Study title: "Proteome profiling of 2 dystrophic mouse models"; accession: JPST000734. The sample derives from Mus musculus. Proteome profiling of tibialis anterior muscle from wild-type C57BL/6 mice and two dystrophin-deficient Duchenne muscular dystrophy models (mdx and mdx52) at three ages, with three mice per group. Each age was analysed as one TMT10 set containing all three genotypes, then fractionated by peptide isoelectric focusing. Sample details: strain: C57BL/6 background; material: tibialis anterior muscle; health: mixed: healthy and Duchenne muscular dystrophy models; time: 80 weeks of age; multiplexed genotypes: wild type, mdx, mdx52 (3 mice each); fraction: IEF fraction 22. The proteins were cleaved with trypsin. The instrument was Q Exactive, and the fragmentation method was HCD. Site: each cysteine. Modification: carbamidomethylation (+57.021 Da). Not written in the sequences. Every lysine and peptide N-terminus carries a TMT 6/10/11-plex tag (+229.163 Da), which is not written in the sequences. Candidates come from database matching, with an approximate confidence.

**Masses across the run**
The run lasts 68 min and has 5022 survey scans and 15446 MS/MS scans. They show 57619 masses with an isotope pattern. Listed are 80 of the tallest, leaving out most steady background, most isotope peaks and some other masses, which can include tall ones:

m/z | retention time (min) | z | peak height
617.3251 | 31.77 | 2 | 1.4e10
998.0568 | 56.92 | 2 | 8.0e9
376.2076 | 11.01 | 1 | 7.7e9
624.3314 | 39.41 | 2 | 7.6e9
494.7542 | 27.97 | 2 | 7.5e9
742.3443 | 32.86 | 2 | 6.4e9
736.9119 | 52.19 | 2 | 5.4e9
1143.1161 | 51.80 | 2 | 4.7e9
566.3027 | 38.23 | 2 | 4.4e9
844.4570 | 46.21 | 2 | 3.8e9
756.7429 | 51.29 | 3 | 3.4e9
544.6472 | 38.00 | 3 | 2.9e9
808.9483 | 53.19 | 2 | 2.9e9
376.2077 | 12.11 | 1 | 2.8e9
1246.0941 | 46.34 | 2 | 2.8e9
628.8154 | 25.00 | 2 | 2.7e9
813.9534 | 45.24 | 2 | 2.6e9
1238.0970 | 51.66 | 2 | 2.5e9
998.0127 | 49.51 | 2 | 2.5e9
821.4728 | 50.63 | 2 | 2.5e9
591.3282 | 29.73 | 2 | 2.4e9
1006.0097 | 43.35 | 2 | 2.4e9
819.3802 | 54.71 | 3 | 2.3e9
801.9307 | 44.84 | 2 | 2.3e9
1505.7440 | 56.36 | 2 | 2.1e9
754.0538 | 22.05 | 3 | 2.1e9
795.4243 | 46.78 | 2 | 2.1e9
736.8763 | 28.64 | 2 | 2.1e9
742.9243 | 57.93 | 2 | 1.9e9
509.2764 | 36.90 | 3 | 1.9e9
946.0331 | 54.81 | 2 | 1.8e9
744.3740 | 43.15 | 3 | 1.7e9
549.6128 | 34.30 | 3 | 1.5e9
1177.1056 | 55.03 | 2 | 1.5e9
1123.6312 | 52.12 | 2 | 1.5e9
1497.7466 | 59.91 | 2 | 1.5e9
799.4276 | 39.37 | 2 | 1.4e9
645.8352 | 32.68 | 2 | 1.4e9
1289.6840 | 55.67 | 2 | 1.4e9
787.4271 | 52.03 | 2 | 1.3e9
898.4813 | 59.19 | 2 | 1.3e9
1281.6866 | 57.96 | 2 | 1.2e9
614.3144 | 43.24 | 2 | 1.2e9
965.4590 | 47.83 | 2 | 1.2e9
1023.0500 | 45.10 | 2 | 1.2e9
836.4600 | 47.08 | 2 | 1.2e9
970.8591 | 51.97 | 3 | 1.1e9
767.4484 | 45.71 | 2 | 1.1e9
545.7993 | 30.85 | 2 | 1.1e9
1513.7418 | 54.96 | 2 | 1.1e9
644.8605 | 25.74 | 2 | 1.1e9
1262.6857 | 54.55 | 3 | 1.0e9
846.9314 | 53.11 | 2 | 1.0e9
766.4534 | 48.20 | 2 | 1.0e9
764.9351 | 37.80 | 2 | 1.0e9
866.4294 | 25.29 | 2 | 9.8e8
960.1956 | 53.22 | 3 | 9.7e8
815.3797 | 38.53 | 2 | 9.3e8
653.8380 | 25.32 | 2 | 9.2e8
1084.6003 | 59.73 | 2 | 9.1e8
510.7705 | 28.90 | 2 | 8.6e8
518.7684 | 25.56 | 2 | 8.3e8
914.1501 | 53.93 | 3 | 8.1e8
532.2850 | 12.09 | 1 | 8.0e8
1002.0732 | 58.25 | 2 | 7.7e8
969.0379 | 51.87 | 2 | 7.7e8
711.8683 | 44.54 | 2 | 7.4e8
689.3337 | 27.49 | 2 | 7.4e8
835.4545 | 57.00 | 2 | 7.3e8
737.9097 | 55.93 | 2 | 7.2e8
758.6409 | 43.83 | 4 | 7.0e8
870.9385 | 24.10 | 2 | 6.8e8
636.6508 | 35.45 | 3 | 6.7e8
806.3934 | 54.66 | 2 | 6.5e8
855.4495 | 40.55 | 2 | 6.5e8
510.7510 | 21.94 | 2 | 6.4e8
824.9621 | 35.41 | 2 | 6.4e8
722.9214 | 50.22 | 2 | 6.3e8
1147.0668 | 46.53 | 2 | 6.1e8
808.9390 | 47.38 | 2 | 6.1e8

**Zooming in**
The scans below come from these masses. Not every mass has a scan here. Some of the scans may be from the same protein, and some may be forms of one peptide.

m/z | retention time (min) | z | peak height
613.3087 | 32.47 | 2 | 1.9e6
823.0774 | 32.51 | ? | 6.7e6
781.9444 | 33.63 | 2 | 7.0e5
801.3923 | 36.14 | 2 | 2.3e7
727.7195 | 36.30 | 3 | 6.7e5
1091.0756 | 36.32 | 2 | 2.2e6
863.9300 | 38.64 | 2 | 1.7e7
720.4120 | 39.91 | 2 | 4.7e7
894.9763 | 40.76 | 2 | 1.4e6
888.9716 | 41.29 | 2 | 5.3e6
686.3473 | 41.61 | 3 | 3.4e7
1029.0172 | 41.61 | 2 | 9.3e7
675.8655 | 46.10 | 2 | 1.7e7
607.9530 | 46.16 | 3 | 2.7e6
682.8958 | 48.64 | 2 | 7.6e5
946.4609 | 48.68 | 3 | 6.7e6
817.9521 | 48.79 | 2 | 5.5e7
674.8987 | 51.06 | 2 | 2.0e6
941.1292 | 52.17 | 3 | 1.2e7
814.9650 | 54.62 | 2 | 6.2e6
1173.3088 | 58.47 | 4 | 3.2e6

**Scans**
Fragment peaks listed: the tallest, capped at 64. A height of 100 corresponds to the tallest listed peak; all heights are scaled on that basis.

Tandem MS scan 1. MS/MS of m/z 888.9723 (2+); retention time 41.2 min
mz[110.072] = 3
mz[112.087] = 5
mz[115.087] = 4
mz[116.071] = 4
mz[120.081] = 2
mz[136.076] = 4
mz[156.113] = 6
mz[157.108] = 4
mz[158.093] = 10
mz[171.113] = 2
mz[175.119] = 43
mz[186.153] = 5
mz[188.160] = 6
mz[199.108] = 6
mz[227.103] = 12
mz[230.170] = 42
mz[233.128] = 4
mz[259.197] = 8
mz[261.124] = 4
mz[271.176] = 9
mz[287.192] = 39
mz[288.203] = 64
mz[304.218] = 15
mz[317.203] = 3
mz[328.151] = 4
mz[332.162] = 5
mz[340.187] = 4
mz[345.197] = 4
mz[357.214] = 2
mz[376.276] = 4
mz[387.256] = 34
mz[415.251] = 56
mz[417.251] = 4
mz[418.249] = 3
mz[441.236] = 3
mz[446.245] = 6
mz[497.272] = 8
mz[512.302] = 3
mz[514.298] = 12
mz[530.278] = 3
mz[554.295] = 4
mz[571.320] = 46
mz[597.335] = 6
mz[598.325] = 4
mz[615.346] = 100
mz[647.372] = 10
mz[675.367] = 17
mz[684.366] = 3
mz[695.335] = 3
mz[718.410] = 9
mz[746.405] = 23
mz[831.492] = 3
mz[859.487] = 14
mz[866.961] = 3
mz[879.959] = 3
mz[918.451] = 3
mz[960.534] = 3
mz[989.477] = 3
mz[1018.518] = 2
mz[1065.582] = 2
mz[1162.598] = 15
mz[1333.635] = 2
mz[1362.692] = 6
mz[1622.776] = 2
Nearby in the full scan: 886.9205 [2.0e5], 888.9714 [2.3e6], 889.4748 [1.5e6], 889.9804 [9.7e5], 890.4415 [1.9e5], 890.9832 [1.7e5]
Interpreted peaks: y1 = 175.119, y2 = 288.203, y4 = 514.298, y5 = 615.346, y8 = 918.451, y12 = 1362.692, b1 = 287.192, b2 = 415.251, b3 = 512.302, b4 = 675.367, b5 = 746.405, b6 = 859.487, b7 = 960.534, b9 = 1162.598, y1-H2O = 157.108, y1-NH3 = 158.093, y2-NH3 = 271.176, y4-NH3 = 497.272, y5-H2O = 597.335, y5-NH3 = 598.325, a1 = 259.197, a2 = 387.256, a4 = 647.372, a5 = 718.410, a6 = 831.492, parent-H2O(2+) = 879.959, int TP-CO = 171.113, int TP = 199.108, int PE = 227.103, int PY-CO = 233.128, int PY = 261.124, int TPE = 328.151, int PYA = 332.162, int PEL = 340.187, int TPEL = 441.236, R-NH3 immonium = 112.087, Y immonium = 136.076, cleaved tag = 230.170
Putative peptide: GQPYAITSDTPELR
Match probability: 99%

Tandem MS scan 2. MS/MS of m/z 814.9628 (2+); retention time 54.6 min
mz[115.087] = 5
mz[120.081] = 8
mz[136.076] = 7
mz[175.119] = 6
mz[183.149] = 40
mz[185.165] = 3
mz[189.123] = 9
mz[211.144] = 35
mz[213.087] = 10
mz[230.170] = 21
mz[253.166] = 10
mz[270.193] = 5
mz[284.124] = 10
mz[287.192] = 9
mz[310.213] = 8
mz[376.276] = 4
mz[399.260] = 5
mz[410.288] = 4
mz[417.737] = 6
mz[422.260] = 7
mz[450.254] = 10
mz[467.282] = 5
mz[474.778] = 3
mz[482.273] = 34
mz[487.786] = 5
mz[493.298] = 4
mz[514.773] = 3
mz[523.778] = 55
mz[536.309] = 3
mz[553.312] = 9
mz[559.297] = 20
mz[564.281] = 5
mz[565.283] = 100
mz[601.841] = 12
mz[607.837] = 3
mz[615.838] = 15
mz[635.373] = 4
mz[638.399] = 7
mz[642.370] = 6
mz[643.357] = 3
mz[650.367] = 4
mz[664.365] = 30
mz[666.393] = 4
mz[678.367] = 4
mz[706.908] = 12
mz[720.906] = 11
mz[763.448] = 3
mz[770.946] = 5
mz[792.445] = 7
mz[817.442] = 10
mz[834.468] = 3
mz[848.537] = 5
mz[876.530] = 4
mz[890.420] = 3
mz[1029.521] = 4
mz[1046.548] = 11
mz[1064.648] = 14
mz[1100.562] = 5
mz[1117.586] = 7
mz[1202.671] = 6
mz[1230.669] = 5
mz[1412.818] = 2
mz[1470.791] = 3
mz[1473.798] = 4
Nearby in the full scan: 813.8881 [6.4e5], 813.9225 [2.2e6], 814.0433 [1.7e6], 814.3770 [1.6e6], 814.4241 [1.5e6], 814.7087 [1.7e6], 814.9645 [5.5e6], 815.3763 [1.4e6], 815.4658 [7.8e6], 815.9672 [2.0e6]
Interpreted peaks: y2 = 189.123, y4 = 399.260, y10 = 1064.648, b1 = 287.192, b2 = 450.254, b3 = 565.283, b4 = 678.367, b5 = 834.468, b7 = 1046.548, b7(2+) = 523.778, b8 = 1117.586, b8(2+) = 559.297, b9 = 1230.669, b9(2+) = 615.838, b10(2+) = 664.365, b11(2+) = 720.906, y9-H2O(2+) = 467.282, b5-NH3 = 817.442, b7-NH3 = 1029.521, b7-H2O(2+) = 514.773, b8-NH3 = 1100.562, a2 = 422.260, a4 = 650.367, a9 = 1202.671, int IP-CO = 183.149, int IP = 211.144, int PD = 213.087, int LR = 270.193, int PDA = 284.124, int PIV = 310.213, int DLRP = 482.273, Y immonium = 136.076, cleaved tag = 230.170
Putative peptide: GYDLRPDAIPIVA
Match probability: 99%

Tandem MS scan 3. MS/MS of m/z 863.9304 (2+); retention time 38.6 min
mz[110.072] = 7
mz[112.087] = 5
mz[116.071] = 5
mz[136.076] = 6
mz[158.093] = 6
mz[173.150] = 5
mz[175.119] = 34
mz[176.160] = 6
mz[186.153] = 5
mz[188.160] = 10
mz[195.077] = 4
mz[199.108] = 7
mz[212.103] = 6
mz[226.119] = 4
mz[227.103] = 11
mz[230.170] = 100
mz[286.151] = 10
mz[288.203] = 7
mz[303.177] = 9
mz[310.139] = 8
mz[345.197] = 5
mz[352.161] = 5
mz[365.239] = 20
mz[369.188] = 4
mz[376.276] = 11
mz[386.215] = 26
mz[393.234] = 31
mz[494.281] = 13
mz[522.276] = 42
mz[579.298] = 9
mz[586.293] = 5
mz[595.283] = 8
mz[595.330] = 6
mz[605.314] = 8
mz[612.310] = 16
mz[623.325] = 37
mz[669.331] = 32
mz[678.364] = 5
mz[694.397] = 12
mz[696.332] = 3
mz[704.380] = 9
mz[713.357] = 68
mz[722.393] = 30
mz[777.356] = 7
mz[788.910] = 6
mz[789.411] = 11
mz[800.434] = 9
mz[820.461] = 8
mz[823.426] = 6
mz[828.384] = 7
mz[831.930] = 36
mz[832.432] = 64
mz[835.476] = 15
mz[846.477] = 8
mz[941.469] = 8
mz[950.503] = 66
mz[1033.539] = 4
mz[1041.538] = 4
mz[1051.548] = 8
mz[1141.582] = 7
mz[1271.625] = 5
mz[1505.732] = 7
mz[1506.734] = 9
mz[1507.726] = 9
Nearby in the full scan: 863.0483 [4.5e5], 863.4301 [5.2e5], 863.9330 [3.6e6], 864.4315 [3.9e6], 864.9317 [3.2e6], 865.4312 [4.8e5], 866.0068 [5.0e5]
Interpreted peaks: y1 = 175.119, y2 = 303.177, y6 = 777.356, b1 = 393.234, b2 = 522.276, b3 = 623.325, b4 = 722.393, b5 = 835.476, b6 = 950.503, b7 = 1051.548, y1-NH3 = 158.093, y2-NH3 = 286.151, y3-CH4SO = 386.215, y5-CH4SO = 612.310, y6-CH4SO = 713.357, y7-CH4SO = 828.384, y8-CH4SO = 941.469, y10-CH4SO = 1141.582, b3-H2O = 605.314, b4-H2O = 704.380, b7-H2O = 1033.539, a1 = 365.239, a2 = 494.281, a3 = 595.330, a4 = 694.397, parent-CH4SO(2+) = 831.930, R-NH3 immonium = 112.087, Y immonium = 136.076, cleaved tag = 230.170, parent-CH4SO(2+) 13C = 832.432
Putative peptide: YETVLDTPEM[+15.9949]QR
Match probability: 90%
Runners-up: YETVLDTP[+15.9949]EMQR [10%]
The peaks do not settle the modification site.

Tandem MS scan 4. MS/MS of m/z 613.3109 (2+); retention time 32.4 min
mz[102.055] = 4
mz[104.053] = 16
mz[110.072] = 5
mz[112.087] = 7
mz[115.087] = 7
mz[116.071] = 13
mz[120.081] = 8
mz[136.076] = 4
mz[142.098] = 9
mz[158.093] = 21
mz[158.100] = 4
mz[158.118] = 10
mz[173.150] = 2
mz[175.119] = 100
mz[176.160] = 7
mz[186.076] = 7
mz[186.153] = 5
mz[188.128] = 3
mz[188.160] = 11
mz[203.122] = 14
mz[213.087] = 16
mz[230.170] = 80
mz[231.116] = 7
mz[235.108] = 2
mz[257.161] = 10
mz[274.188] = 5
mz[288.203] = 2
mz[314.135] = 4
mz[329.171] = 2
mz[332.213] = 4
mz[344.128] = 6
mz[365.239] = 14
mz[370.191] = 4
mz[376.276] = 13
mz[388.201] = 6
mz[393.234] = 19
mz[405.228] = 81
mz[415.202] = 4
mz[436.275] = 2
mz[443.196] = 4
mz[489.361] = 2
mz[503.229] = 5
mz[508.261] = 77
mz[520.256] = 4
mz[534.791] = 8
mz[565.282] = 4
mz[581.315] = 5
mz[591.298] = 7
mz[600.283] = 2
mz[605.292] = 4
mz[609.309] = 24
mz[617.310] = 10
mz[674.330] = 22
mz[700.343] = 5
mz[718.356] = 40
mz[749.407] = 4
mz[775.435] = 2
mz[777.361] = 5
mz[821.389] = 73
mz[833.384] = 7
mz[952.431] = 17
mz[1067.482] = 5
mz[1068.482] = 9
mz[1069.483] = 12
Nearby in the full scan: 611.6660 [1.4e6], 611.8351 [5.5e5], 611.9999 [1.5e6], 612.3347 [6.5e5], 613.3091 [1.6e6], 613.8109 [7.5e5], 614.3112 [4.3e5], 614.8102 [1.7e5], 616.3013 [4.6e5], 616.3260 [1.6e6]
Interpreted peaks: y1 = 175.119, y2 = 274.188, y3 = 405.228, y4 = 520.256, y5 = 617.310, y6 = 718.356, y7 = 833.384, b1 = 393.234, b2 = 508.261, b3 = 609.309, b5 = 821.389, b6 = 952.431, y1-NH3 = 158.093, y2-NH3 = 257.161, y3-NH3 = 388.201, y4-NH3 = 503.229, y5-NH3 = 600.283, y6-H2O = 700.343, b3-H2O = 591.298, a1 = 365.239, a3 = 581.315, int MV-CO = 203.122, int PD = 213.087, int MV = 231.116, int DTP = 314.135, int PDM = 344.128, int PDMV = 443.196, M immonium = 104.053, R-NH3 immonium = 112.087, Y immonium = 136.076, cleaved tag = 230.170
Putative peptide: YDTPDMVR
Match probability: 99%

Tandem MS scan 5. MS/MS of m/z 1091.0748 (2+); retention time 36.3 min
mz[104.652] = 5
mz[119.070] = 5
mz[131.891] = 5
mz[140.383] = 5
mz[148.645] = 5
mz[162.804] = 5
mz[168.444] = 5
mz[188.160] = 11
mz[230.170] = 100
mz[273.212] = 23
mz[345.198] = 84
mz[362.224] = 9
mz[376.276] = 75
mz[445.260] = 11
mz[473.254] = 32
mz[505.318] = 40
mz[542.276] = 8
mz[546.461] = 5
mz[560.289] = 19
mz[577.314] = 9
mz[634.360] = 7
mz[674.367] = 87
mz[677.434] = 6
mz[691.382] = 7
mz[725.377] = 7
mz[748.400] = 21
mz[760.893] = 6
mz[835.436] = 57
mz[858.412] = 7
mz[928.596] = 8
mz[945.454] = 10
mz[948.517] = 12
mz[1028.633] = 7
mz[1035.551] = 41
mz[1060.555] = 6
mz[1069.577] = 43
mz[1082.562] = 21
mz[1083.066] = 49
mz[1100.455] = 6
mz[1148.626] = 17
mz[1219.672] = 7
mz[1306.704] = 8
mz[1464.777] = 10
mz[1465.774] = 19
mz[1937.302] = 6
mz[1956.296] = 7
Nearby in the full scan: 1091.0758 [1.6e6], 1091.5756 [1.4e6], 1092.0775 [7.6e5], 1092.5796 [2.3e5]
Interpreted peaks: y1 = 376.276, y2 = 505.318, y3 = 634.360, y4 = 691.382, y5 = 748.400, y6 = 835.436, y7 = 948.517, y8 = 1035.551, y9 = 1148.626, y10 = 1219.672, y11 = 1306.704, y13 = 1464.777, b1 = 345.198, b2 = 473.254, b3 = 560.289, b3-H2O = 542.276, a2 = 445.260, cleaved tag = 230.170, y13 13C = 1465.774
Putative peptide: DQSRSASALSISGGEEK with an M+1 precursor
Match probability: 85%
Runners-up: something else [15%]

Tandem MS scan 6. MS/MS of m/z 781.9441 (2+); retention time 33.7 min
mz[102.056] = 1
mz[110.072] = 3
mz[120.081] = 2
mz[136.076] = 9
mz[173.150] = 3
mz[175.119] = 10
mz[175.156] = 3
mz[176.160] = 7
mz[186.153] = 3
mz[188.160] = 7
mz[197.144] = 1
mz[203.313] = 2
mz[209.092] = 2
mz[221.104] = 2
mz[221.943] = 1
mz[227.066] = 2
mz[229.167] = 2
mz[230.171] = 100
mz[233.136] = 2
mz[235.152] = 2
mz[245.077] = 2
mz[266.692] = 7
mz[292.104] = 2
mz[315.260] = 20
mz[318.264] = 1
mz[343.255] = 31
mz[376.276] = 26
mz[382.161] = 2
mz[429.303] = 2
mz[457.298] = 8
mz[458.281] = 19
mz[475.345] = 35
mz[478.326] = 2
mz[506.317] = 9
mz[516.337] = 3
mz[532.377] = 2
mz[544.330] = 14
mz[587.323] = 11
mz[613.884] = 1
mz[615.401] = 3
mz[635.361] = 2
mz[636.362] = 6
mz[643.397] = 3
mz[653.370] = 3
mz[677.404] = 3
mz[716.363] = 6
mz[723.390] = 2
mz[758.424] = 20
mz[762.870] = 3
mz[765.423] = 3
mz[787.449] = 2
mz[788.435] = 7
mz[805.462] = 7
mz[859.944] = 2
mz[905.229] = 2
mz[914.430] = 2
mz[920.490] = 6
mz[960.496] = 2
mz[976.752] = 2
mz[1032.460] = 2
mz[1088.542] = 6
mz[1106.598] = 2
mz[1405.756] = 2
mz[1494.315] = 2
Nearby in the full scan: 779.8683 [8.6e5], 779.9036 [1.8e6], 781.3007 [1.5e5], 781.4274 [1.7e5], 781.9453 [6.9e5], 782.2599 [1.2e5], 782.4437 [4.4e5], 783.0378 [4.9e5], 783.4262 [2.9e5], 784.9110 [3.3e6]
Interpreted peaks: y1 = 376.276, y2 = 475.345, y4 = 677.404, y5 = 805.462, y6 = 920.490, y8 = 1106.598, b1 = 343.255, b2 = 457.298, b3 = 544.330, b4 = 643.397, b5 = 758.424, b8 = 1088.542, y5-H2O = 787.449, y5-NH3 = 788.435, a1 = 315.260, a2 = 429.303, a3 = 516.337, a4 = 615.401, cleaved tag = 230.171
Putative peptide: INSVN[+0.9840]QSDVK
Match probability: 99%

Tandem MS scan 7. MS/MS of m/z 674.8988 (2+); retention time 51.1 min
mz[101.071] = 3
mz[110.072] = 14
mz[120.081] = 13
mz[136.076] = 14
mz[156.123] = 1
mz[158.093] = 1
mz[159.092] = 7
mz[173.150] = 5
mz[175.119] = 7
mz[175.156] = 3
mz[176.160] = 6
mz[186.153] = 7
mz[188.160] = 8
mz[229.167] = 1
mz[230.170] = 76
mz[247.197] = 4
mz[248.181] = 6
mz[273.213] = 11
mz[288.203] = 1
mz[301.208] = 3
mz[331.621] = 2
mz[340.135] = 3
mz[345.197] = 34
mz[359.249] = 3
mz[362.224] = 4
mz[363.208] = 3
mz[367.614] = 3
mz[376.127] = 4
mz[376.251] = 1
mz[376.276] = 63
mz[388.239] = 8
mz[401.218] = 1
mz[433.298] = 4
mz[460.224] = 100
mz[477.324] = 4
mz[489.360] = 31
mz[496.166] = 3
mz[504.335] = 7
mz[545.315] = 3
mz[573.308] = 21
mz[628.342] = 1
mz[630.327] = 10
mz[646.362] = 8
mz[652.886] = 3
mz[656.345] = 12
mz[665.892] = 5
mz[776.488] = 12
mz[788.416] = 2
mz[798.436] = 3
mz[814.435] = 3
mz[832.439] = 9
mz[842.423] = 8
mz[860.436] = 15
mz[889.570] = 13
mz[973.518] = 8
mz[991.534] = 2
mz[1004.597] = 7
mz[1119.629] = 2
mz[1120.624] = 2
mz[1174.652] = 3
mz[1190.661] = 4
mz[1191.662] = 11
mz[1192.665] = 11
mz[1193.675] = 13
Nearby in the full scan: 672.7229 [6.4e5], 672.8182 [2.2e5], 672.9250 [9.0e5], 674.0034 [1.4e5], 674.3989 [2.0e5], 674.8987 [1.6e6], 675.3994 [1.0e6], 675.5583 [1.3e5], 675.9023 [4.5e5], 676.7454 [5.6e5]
Interpreted peaks: y1 = 376.276, y2 = 489.360, y4 = 776.488, y5 = 889.570, y6 = 1004.597, b1 = 345.197, b2 = 460.224, b3 = 573.308, b5 = 860.436, b6 = 973.518, y1-NH3 = 359.249, b4-H2O = 656.345, b5-H2O = 842.423, a3 = 545.315, a5 = 832.439, parent-H2O(2+) = 665.892, int LTW = 401.218, W immonium = 159.092, cleaved tag = 230.170
Putative peptide: DDLTWLK
Match probability: 95%

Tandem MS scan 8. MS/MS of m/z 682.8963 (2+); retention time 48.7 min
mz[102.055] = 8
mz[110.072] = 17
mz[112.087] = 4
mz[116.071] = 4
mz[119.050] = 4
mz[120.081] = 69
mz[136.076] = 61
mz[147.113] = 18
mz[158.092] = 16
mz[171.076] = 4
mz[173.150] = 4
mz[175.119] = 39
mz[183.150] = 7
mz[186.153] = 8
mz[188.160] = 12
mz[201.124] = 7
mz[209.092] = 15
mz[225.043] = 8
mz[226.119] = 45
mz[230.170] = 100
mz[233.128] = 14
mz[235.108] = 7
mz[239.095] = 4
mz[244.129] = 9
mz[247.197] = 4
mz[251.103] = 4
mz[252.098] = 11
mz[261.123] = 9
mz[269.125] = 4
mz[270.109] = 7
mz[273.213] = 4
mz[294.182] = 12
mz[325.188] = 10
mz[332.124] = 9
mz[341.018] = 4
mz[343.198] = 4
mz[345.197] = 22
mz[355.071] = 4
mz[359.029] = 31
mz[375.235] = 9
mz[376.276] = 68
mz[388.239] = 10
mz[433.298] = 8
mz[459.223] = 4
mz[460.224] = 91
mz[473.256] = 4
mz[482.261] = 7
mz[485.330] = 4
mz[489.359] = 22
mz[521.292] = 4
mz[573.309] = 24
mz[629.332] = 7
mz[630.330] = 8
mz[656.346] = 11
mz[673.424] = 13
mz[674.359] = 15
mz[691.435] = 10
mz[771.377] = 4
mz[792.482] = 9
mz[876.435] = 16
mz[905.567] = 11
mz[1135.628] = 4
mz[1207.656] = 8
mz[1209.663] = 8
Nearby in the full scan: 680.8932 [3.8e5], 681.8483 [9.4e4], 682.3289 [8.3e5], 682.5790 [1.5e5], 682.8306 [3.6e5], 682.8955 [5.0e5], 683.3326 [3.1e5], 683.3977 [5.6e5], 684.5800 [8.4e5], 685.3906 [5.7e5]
Against scan 7, the neutral mass is about 15.99 Da heavier. The peaks in common include that scan's b1, b2, b3, y1 and y2. Shifted by that mass: that scan's b5 to 876.435, y4 to 792.482, y5 to 905.567.
Interpreted peaks: y1 = 376.276, y2 = 489.359, y3 = 691.435, y4 = 792.482, y5 = 905.567, b1 = 345.197, b2 = 460.224, b3 = 573.309, b4 = 674.359, b5 = 876.435, y3-H2O = 673.424, b4-H2O = 656.346, cleaved tag = 230.170
Putative peptide: DDLTW[+15.9949]LK
Match probability: 90%

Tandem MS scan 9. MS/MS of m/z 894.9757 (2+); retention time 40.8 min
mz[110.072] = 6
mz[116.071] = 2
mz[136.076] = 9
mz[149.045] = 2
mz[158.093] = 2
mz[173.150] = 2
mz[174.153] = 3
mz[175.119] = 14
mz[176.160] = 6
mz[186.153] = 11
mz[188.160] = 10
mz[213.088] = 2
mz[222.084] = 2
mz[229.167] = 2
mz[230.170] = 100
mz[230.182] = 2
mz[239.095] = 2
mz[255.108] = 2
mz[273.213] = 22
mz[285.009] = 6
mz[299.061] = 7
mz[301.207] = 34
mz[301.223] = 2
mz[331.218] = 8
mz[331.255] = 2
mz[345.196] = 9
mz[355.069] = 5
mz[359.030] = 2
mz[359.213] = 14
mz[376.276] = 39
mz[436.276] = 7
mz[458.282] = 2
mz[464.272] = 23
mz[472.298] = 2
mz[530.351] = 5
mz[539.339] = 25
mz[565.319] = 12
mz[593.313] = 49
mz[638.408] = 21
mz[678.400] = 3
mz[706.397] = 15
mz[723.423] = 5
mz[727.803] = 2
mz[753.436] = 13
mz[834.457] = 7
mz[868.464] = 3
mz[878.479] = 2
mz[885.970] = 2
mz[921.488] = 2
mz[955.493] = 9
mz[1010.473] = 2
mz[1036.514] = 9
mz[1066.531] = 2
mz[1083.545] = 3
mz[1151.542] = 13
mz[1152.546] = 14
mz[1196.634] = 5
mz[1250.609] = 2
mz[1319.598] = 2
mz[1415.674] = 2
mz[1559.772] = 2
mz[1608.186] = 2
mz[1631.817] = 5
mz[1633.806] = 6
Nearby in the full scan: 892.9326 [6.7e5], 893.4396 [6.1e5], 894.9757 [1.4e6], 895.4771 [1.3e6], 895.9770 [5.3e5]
Interpreted peaks: y1 = 376.276, y2 = 539.339, y3 = 638.408, y4 = 753.436, y5 = 868.464, y6 = 955.493, y7 = 1083.545, y8 = 1196.634, b1 = 301.207, b2 = 464.272, b3 = 593.313, b4 = 706.397, b5 = 834.457, b6 = 921.488, b7 = 1036.514, b8 = 1151.542, b9 = 1250.609, y7-NH3 = 1066.531, a1 = 273.213, a2 = 436.276, a3 = 565.319, a4 = 678.400, parent-H2O(2+) = 885.970, Y immonium = 136.076, cleaved tag = 230.170, b8 13C = 1152.546
Putative peptide: AYELQSDN[+0.9840]VYK
Match probability: 99%

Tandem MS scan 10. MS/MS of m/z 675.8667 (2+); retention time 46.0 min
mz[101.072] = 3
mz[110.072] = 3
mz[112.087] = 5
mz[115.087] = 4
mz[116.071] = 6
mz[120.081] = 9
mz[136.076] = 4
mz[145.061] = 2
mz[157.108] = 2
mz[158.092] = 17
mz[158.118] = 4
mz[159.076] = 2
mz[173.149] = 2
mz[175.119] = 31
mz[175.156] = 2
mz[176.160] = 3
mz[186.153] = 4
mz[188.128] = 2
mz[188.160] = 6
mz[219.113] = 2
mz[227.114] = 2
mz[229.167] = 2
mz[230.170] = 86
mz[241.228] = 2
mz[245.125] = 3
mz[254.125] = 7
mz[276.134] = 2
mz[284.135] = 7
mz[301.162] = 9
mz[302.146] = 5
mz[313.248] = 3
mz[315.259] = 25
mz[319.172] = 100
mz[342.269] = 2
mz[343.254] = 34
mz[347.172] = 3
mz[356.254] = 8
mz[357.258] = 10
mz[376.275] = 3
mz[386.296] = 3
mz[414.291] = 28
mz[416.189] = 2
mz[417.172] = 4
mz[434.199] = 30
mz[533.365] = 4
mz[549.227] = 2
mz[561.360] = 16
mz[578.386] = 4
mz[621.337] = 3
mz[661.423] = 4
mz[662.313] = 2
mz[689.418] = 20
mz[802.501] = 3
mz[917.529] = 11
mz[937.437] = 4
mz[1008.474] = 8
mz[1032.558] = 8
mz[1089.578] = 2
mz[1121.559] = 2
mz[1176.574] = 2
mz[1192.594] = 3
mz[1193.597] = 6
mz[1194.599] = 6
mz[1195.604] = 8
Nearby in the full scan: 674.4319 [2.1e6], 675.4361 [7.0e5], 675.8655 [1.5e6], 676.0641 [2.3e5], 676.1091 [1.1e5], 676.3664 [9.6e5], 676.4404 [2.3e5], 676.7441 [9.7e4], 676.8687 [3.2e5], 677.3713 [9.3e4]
Interpreted peaks: y1 = 175.119, y3 = 319.172, y4 = 434.199, y5 = 549.227, y6 = 662.313, y8 = 937.437, y9 = 1008.474, b1 = 343.254, b2 = 414.291, b3 = 561.360, b4 = 689.418, b5 = 802.501, b6 = 917.529, b7 = 1032.558, b8 = 1089.578, y1-H2O = 157.108, y1-NH3 = 158.092, y2-NH3 = 245.125, y3-H2O = 301.162, y3-NH3 = 302.146, y4-H2O = 416.189, y4-NH3 = 417.172, a1 = 315.259, a2 = 386.296, a3 = 533.365, a4 = 661.423, int GS = 145.061, int AF = 219.113, int FQ = 276.134, int AFQ = 347.172, Q immonium = 101.072, R-NH3 immonium = 112.087, F immonium = 120.081, cleaved tag = 230.170
Putative peptide: IAFQLDDGSR
Match probability: 99%

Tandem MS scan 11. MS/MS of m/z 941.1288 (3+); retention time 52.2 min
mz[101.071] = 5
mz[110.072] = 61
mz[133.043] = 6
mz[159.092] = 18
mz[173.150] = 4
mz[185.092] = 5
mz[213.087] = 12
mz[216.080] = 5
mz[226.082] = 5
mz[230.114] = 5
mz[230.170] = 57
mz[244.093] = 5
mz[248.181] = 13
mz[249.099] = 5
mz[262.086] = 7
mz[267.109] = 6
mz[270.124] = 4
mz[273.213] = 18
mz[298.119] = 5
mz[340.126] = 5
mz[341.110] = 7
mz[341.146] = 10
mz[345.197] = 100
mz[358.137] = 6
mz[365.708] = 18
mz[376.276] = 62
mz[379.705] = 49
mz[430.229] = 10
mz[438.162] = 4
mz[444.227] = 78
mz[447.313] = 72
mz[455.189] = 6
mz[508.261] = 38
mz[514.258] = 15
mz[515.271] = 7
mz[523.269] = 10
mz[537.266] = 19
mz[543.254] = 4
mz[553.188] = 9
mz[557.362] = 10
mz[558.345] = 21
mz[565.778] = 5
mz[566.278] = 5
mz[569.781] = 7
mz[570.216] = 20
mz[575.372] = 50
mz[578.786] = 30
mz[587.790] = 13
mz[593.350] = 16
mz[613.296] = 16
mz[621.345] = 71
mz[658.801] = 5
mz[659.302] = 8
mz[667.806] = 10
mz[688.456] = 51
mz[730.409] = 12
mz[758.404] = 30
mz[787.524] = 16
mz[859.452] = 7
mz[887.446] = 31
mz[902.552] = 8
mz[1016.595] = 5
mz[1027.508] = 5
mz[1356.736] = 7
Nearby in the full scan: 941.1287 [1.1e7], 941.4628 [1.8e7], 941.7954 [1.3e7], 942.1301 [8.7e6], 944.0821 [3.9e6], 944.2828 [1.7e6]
Interpreted peaks: y1 = 376.276, y2 = 447.313, y3 = 575.372, y4 = 688.456, y5 = 787.524, y6 = 902.552, y7 = 1016.595, y10 = 1356.736, b1 = 345.197, b2 = 508.261, b3 = 621.345, b4 = 758.404, b4(2+) = 379.705, b5 = 887.446, b5(2+) = 444.227, b6(2+) = 537.266, b7(2+) = 587.790, b8(2+) = 667.806, y3-H2O = 557.362, y3-NH3 = 558.345, b7-H2O(2+) = 578.786, b8-H2O(2+) = 658.801, a3 = 593.350, a4 = 730.409, a5 = 859.452, int PD-CO = 185.092, int PD = 213.087, int DQ = 244.093, int HE-H2O = 249.099, int TC = 262.086, int HE = 267.109, int PDQ = 341.146, int DQN = 358.137, int PDQN = 455.189, int YLHE = 543.254, int PDQND = 570.216, Q immonium = 101.071, H immonium = 110.072, C(cam) immonium = 133.043, W immonium = 159.092, cleaved tag = 230.170, b8-H2O(2+) 13C = 659.302
Putative peptide: N[+0.9840]YLHEWTCMPDQNDVIQAK
Match probability: 99%

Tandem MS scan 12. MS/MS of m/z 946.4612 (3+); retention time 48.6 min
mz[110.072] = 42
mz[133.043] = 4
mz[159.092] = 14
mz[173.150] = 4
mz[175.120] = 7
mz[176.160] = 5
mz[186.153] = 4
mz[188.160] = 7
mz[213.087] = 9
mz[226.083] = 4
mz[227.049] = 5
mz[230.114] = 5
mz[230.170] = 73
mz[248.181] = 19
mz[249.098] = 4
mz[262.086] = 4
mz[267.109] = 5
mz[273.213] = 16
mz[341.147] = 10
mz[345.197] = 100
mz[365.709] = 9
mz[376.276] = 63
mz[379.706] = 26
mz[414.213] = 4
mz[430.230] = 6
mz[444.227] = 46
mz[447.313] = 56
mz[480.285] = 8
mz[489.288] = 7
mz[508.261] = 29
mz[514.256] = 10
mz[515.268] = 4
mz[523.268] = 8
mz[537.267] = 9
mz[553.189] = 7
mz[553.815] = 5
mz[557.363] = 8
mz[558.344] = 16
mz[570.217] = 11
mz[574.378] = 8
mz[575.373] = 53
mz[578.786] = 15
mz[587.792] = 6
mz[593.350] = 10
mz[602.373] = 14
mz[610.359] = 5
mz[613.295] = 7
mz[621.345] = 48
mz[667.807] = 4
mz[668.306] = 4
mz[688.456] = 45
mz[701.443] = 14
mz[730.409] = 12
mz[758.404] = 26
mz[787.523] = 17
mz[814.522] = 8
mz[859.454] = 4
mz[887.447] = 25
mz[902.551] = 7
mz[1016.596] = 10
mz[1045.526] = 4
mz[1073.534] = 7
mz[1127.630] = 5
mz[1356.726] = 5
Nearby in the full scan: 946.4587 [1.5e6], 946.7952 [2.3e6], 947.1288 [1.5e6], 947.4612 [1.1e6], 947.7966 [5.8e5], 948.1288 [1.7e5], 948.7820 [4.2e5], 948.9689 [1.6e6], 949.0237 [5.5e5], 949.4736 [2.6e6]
Against scan 11, the neutral mass is about 16.00 Da heavier. The peaks in common include scan 11's y1, y2, y3, y4, y5, y6, y7 and y10.
Interpreted peaks: y1 = 376.276, y2 = 447.313, y3 = 575.373, y4 = 688.456, y5 = 787.523, y6 = 902.551, y7 = 1016.596, y10 = 1356.726, b1 = 345.197, b2 = 508.261, b3 = 621.345, b4 = 758.404, b4(2+) = 379.706, b5 = 887.447, b5(2+) = 444.227, b6 = 1073.534, b6(2+) = 537.267, b7(2+) = 587.792, b8(2+) = 667.807, y3-H2O = 557.363, y3-NH3 = 558.344, y8-NH3 = 1127.630, b7-H2O(2+) = 578.786, a3 = 593.350, a4 = 730.409, a5 = 859.454, a6 = 1045.526, int PD = 213.087, int HE-H2O = 249.098, int TC = 262.086, int HE = 267.109, int PDQ = 341.147, int YLH = 414.213, int PDQND = 570.217, H immonium = 110.072, C(cam) immonium = 133.043, W immonium = 159.092, cleaved tag = 230.170, b8(2+) 13C = 668.306
Putative peptide: N[+0.9840]YLHEWTCM[+15.9949]PDQNDVIQAK
Match probability: 98%

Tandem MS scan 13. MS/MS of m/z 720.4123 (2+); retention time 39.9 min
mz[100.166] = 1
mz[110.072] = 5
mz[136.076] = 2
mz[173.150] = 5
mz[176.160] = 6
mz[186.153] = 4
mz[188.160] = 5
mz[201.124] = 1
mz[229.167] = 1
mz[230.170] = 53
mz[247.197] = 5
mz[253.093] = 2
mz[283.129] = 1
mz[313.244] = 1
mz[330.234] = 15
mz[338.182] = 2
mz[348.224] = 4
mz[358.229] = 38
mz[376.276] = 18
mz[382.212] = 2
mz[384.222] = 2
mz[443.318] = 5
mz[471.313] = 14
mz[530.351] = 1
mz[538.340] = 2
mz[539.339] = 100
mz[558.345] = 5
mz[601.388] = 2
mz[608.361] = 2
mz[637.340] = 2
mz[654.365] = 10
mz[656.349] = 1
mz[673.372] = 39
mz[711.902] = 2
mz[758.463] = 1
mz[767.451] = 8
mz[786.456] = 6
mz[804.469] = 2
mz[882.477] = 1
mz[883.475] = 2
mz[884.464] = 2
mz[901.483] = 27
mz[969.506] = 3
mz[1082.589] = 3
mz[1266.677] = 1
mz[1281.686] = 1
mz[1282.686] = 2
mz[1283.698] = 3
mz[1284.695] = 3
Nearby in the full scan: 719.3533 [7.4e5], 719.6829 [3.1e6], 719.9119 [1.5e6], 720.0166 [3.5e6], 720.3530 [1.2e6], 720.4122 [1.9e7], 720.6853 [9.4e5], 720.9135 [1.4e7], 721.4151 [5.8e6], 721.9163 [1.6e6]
Interpreted peaks: y1 = 376.276, y2 = 539.339, y3 = 654.365, y4 = 767.451, y5 = 882.477, y6 = 969.506, y7 = 1082.589, b1 = 358.229, b2 = 471.313, b3 = 558.345, b4 = 673.372, b5 = 786.456, b6 = 901.483, y3-NH3 = 637.340, b4-NH3 = 656.349, b6-H2O = 883.475, b6-NH3 = 884.464, a1 = 330.234, a2 = 443.318, a3 = 530.351, a5 = 758.463, parent-NH3(2+) = 711.902, int LS = 201.124, Y immonium = 136.076, cleaved tag = 230.170
Putative peptide: QLSDLN[+0.9840]YK
Match probability: 99%

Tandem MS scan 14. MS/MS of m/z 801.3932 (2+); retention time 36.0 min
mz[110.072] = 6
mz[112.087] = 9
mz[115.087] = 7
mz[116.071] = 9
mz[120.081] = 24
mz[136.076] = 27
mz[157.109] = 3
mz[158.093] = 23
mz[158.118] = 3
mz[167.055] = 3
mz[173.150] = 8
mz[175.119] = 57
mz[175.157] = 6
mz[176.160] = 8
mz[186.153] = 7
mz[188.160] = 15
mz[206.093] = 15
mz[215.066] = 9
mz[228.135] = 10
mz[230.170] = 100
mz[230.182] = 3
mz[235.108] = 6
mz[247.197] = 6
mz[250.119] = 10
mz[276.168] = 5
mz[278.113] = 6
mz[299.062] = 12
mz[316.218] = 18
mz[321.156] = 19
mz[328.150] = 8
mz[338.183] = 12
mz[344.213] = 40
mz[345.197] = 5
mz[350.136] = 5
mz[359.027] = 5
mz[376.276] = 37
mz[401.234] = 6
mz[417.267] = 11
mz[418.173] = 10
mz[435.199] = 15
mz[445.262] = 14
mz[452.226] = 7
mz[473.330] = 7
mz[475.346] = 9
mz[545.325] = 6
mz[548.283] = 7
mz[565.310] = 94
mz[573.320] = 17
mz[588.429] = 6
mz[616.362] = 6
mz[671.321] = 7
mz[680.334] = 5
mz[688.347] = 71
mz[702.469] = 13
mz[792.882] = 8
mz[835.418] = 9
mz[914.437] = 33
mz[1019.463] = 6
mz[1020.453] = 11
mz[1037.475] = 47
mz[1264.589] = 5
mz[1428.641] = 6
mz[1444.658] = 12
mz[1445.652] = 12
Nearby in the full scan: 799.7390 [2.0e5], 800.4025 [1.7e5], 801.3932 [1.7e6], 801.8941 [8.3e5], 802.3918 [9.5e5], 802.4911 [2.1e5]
Interpreted peaks: y1 = 175.119, y2 = 338.183, y3 = 452.226, y4 = 565.310, y5 = 680.334, y7 = 914.437, b1 = 344.213, b2 = 445.262, b3 = 573.320, b4 = 688.347, b5 = 835.418, b7 = 1037.475, y1-H2O = 157.109, y1-NH3 = 158.093, y2-NH3 = 321.156, y3-NH3 = 435.199, y4-NH3 = 548.283, b4-NH3 = 671.321, b7-H2O = 1019.463, b7-NH3 = 1020.453, a1 = 316.218, a2 = 417.267, a3 = 545.325, parent-NH3(2+) = 792.882, int IN = 228.135, int FS = 235.108, int NY-CO = 250.119, int NY = 278.113, int DFS = 350.136, R-NH3 immonium = 112.087, F immonium = 120.081, Y immonium = 136.076, cleaved tag = 230.170
Putative peptide: NTQDFSDINYR
Match probability: 99%

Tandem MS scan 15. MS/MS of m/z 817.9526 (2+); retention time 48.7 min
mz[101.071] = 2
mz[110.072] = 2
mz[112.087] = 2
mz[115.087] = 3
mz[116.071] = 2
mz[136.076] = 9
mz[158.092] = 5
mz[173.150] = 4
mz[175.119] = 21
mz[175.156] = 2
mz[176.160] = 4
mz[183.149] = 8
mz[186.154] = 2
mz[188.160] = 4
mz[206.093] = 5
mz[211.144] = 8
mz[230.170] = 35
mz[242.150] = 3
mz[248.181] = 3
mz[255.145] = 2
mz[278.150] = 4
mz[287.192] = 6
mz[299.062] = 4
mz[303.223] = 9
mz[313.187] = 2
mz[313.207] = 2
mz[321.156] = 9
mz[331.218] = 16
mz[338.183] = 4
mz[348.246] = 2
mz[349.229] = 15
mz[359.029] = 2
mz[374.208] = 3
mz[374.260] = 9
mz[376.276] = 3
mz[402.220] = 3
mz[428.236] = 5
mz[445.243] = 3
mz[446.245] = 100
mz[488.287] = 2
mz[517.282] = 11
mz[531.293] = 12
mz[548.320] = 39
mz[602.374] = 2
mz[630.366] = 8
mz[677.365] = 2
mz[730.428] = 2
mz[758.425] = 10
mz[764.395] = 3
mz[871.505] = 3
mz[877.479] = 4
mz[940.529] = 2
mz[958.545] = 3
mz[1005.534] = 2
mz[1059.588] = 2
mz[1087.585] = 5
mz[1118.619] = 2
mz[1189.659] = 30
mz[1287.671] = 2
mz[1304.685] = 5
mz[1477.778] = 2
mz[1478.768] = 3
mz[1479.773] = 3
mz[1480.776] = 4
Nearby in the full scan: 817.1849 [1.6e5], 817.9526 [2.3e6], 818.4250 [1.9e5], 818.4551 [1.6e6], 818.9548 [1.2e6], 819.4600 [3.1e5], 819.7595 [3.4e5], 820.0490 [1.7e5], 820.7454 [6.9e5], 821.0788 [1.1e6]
Interpreted peaks: y1 = 175.119, y2 = 338.183, y4 = 548.320, y5 = 677.365, y6 = 764.395, y7 = 877.479, y8 = 1005.534, y9 = 1118.619, y10 = 1189.659, y11 = 1304.685, b1 = 331.218, b2 = 446.245, b3 = 517.282, b4 = 630.366, b5 = 758.425, b6 = 871.505, b7 = 958.545, b8 = 1087.585, y1-NH3 = 158.092, y2-NH3 = 321.156, y4-NH3 = 531.293, y11-NH3 = 1287.671, b2-H2O = 428.236, b7-H2O = 940.529, a1 = 303.223, a4 = 602.374, a5 = 730.428, a8 = 1059.588, int PL-CO = 183.149, int PL = 211.144, int LQ = 242.150, int ALQ = 313.187, int PLY = 374.208, Q immonium = 101.071, R-NH3 immonium = 112.087, Y immonium = 136.076, cleaved tag = 230.170
Putative peptide: TN[+0.9840]ALQISEPLYR
Match probability: 99%

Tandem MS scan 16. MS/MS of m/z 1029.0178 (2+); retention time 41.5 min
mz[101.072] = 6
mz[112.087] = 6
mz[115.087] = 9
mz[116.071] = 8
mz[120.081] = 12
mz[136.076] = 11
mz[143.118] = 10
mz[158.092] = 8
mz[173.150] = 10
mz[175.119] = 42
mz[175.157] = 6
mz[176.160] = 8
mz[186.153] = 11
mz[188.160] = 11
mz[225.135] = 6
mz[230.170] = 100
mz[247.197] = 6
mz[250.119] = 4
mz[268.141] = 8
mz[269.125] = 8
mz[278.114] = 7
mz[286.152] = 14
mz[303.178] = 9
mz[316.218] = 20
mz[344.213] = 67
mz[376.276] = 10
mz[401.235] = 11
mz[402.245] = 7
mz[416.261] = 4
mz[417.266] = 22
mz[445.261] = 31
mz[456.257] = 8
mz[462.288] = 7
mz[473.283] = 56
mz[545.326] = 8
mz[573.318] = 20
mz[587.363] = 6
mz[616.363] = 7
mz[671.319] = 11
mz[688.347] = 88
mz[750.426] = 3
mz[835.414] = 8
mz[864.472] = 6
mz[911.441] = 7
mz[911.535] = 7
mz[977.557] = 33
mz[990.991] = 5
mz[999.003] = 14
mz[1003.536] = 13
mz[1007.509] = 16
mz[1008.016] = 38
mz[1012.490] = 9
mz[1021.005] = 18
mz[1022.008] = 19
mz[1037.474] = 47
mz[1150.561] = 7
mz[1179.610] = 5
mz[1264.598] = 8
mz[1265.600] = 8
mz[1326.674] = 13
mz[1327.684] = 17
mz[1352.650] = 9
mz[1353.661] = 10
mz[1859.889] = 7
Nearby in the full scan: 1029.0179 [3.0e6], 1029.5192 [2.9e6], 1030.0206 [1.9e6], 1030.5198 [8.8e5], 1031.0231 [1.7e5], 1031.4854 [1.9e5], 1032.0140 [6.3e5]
Compared with scan 14, the neutral mass is about 455.25 Da heavier. Shared peaks include that scan's b1, b2, b3, b4, b5, b7 and y1.
Interpreted peaks: y1 = 175.119, y2 = 303.178, y3 = 416.261, y4 = 473.283, b1 = 344.213, b2 = 445.261, b3 = 573.318, b4 = 688.347, b5 = 835.414, b7 = 1037.474, b8 = 1150.561, y1-NH3 = 158.092, y2-NH3 = 286.152, y4-NH3 = 456.257, y8-NH3 = 1003.536, y11-NH3 = 1352.650, b4-NH3 = 671.319, a1 = 316.218, a2 = 417.266, a3 = 545.326, Q immonium = 101.072, R-NH3 immonium = 112.087, F immonium = 120.081, Y immonium = 136.076, cleaved tag = 230.170, y11-NH3 13C = 1353.661
Putative peptide: NTQDFSDIN[+0.9840]YRGIQR
Match probability: 90%

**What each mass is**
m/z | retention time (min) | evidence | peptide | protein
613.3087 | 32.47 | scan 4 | YDTPDMVR | Neb
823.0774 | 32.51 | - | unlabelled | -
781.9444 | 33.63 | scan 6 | INSVN[+0.9840]QSDVK | Neb
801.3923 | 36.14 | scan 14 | NTQDFSDINYR | Neb
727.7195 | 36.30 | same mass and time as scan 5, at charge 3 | DQSRSASALSISGGEEK with an M+1 precursor | Neb
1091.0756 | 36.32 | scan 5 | DQSRSASALSISGGEEK with an M+1 precursor | Neb
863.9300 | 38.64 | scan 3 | YETVLDTPEM[+15.9949]QR (site uncertain) | Neb
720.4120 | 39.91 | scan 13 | QLSDLN[+0.9840]YK | Neb
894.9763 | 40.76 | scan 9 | AYELQSDN[+0.9840]VYK | Neb
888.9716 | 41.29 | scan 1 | GQPYAITSDTPELR | Neb
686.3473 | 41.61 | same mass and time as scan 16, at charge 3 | NTQDFSDIN[+0.9840]YRGIQR | Neb
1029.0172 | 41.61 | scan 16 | NTQDFSDIN[+0.9840]YRGIQR | Neb
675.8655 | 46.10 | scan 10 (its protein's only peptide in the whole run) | IAFQLDDGSR | Aspscr1 (rests on one peptide)
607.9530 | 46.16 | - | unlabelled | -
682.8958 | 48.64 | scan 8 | DDLTW[+15.9949]LK | Neb
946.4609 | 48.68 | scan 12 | N[+0.9840]YLHEWTCM[+15.9949]PDQNDVIQAK | Neb
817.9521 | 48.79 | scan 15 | TN[+0.9840]ALQISEPLYR | Neb
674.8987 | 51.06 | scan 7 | DDLTWLK | Neb
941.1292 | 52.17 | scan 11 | N[+0.9840]YLHEWTCMPDQNDVIQAK | Neb
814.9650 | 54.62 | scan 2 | GYDLRPDAIPIVA | Neb
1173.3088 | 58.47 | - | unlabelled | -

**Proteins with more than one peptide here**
- Scans 1, 2, 3, 4, 5, 6, 7, 8, 9, 11, 12, 13, 14, 15 and 16: 13 peptides of Nebulin (Neb, A0A571BF58). These scans cover residues 105-118, 515-522, 1546-1558, 4342-4352, 4409-4420, 4807-4825, 5138-5147, 5570-5576, 5830-5837, 6854-6865, 7316-7330 and 7388-7404 of its 7523 residues.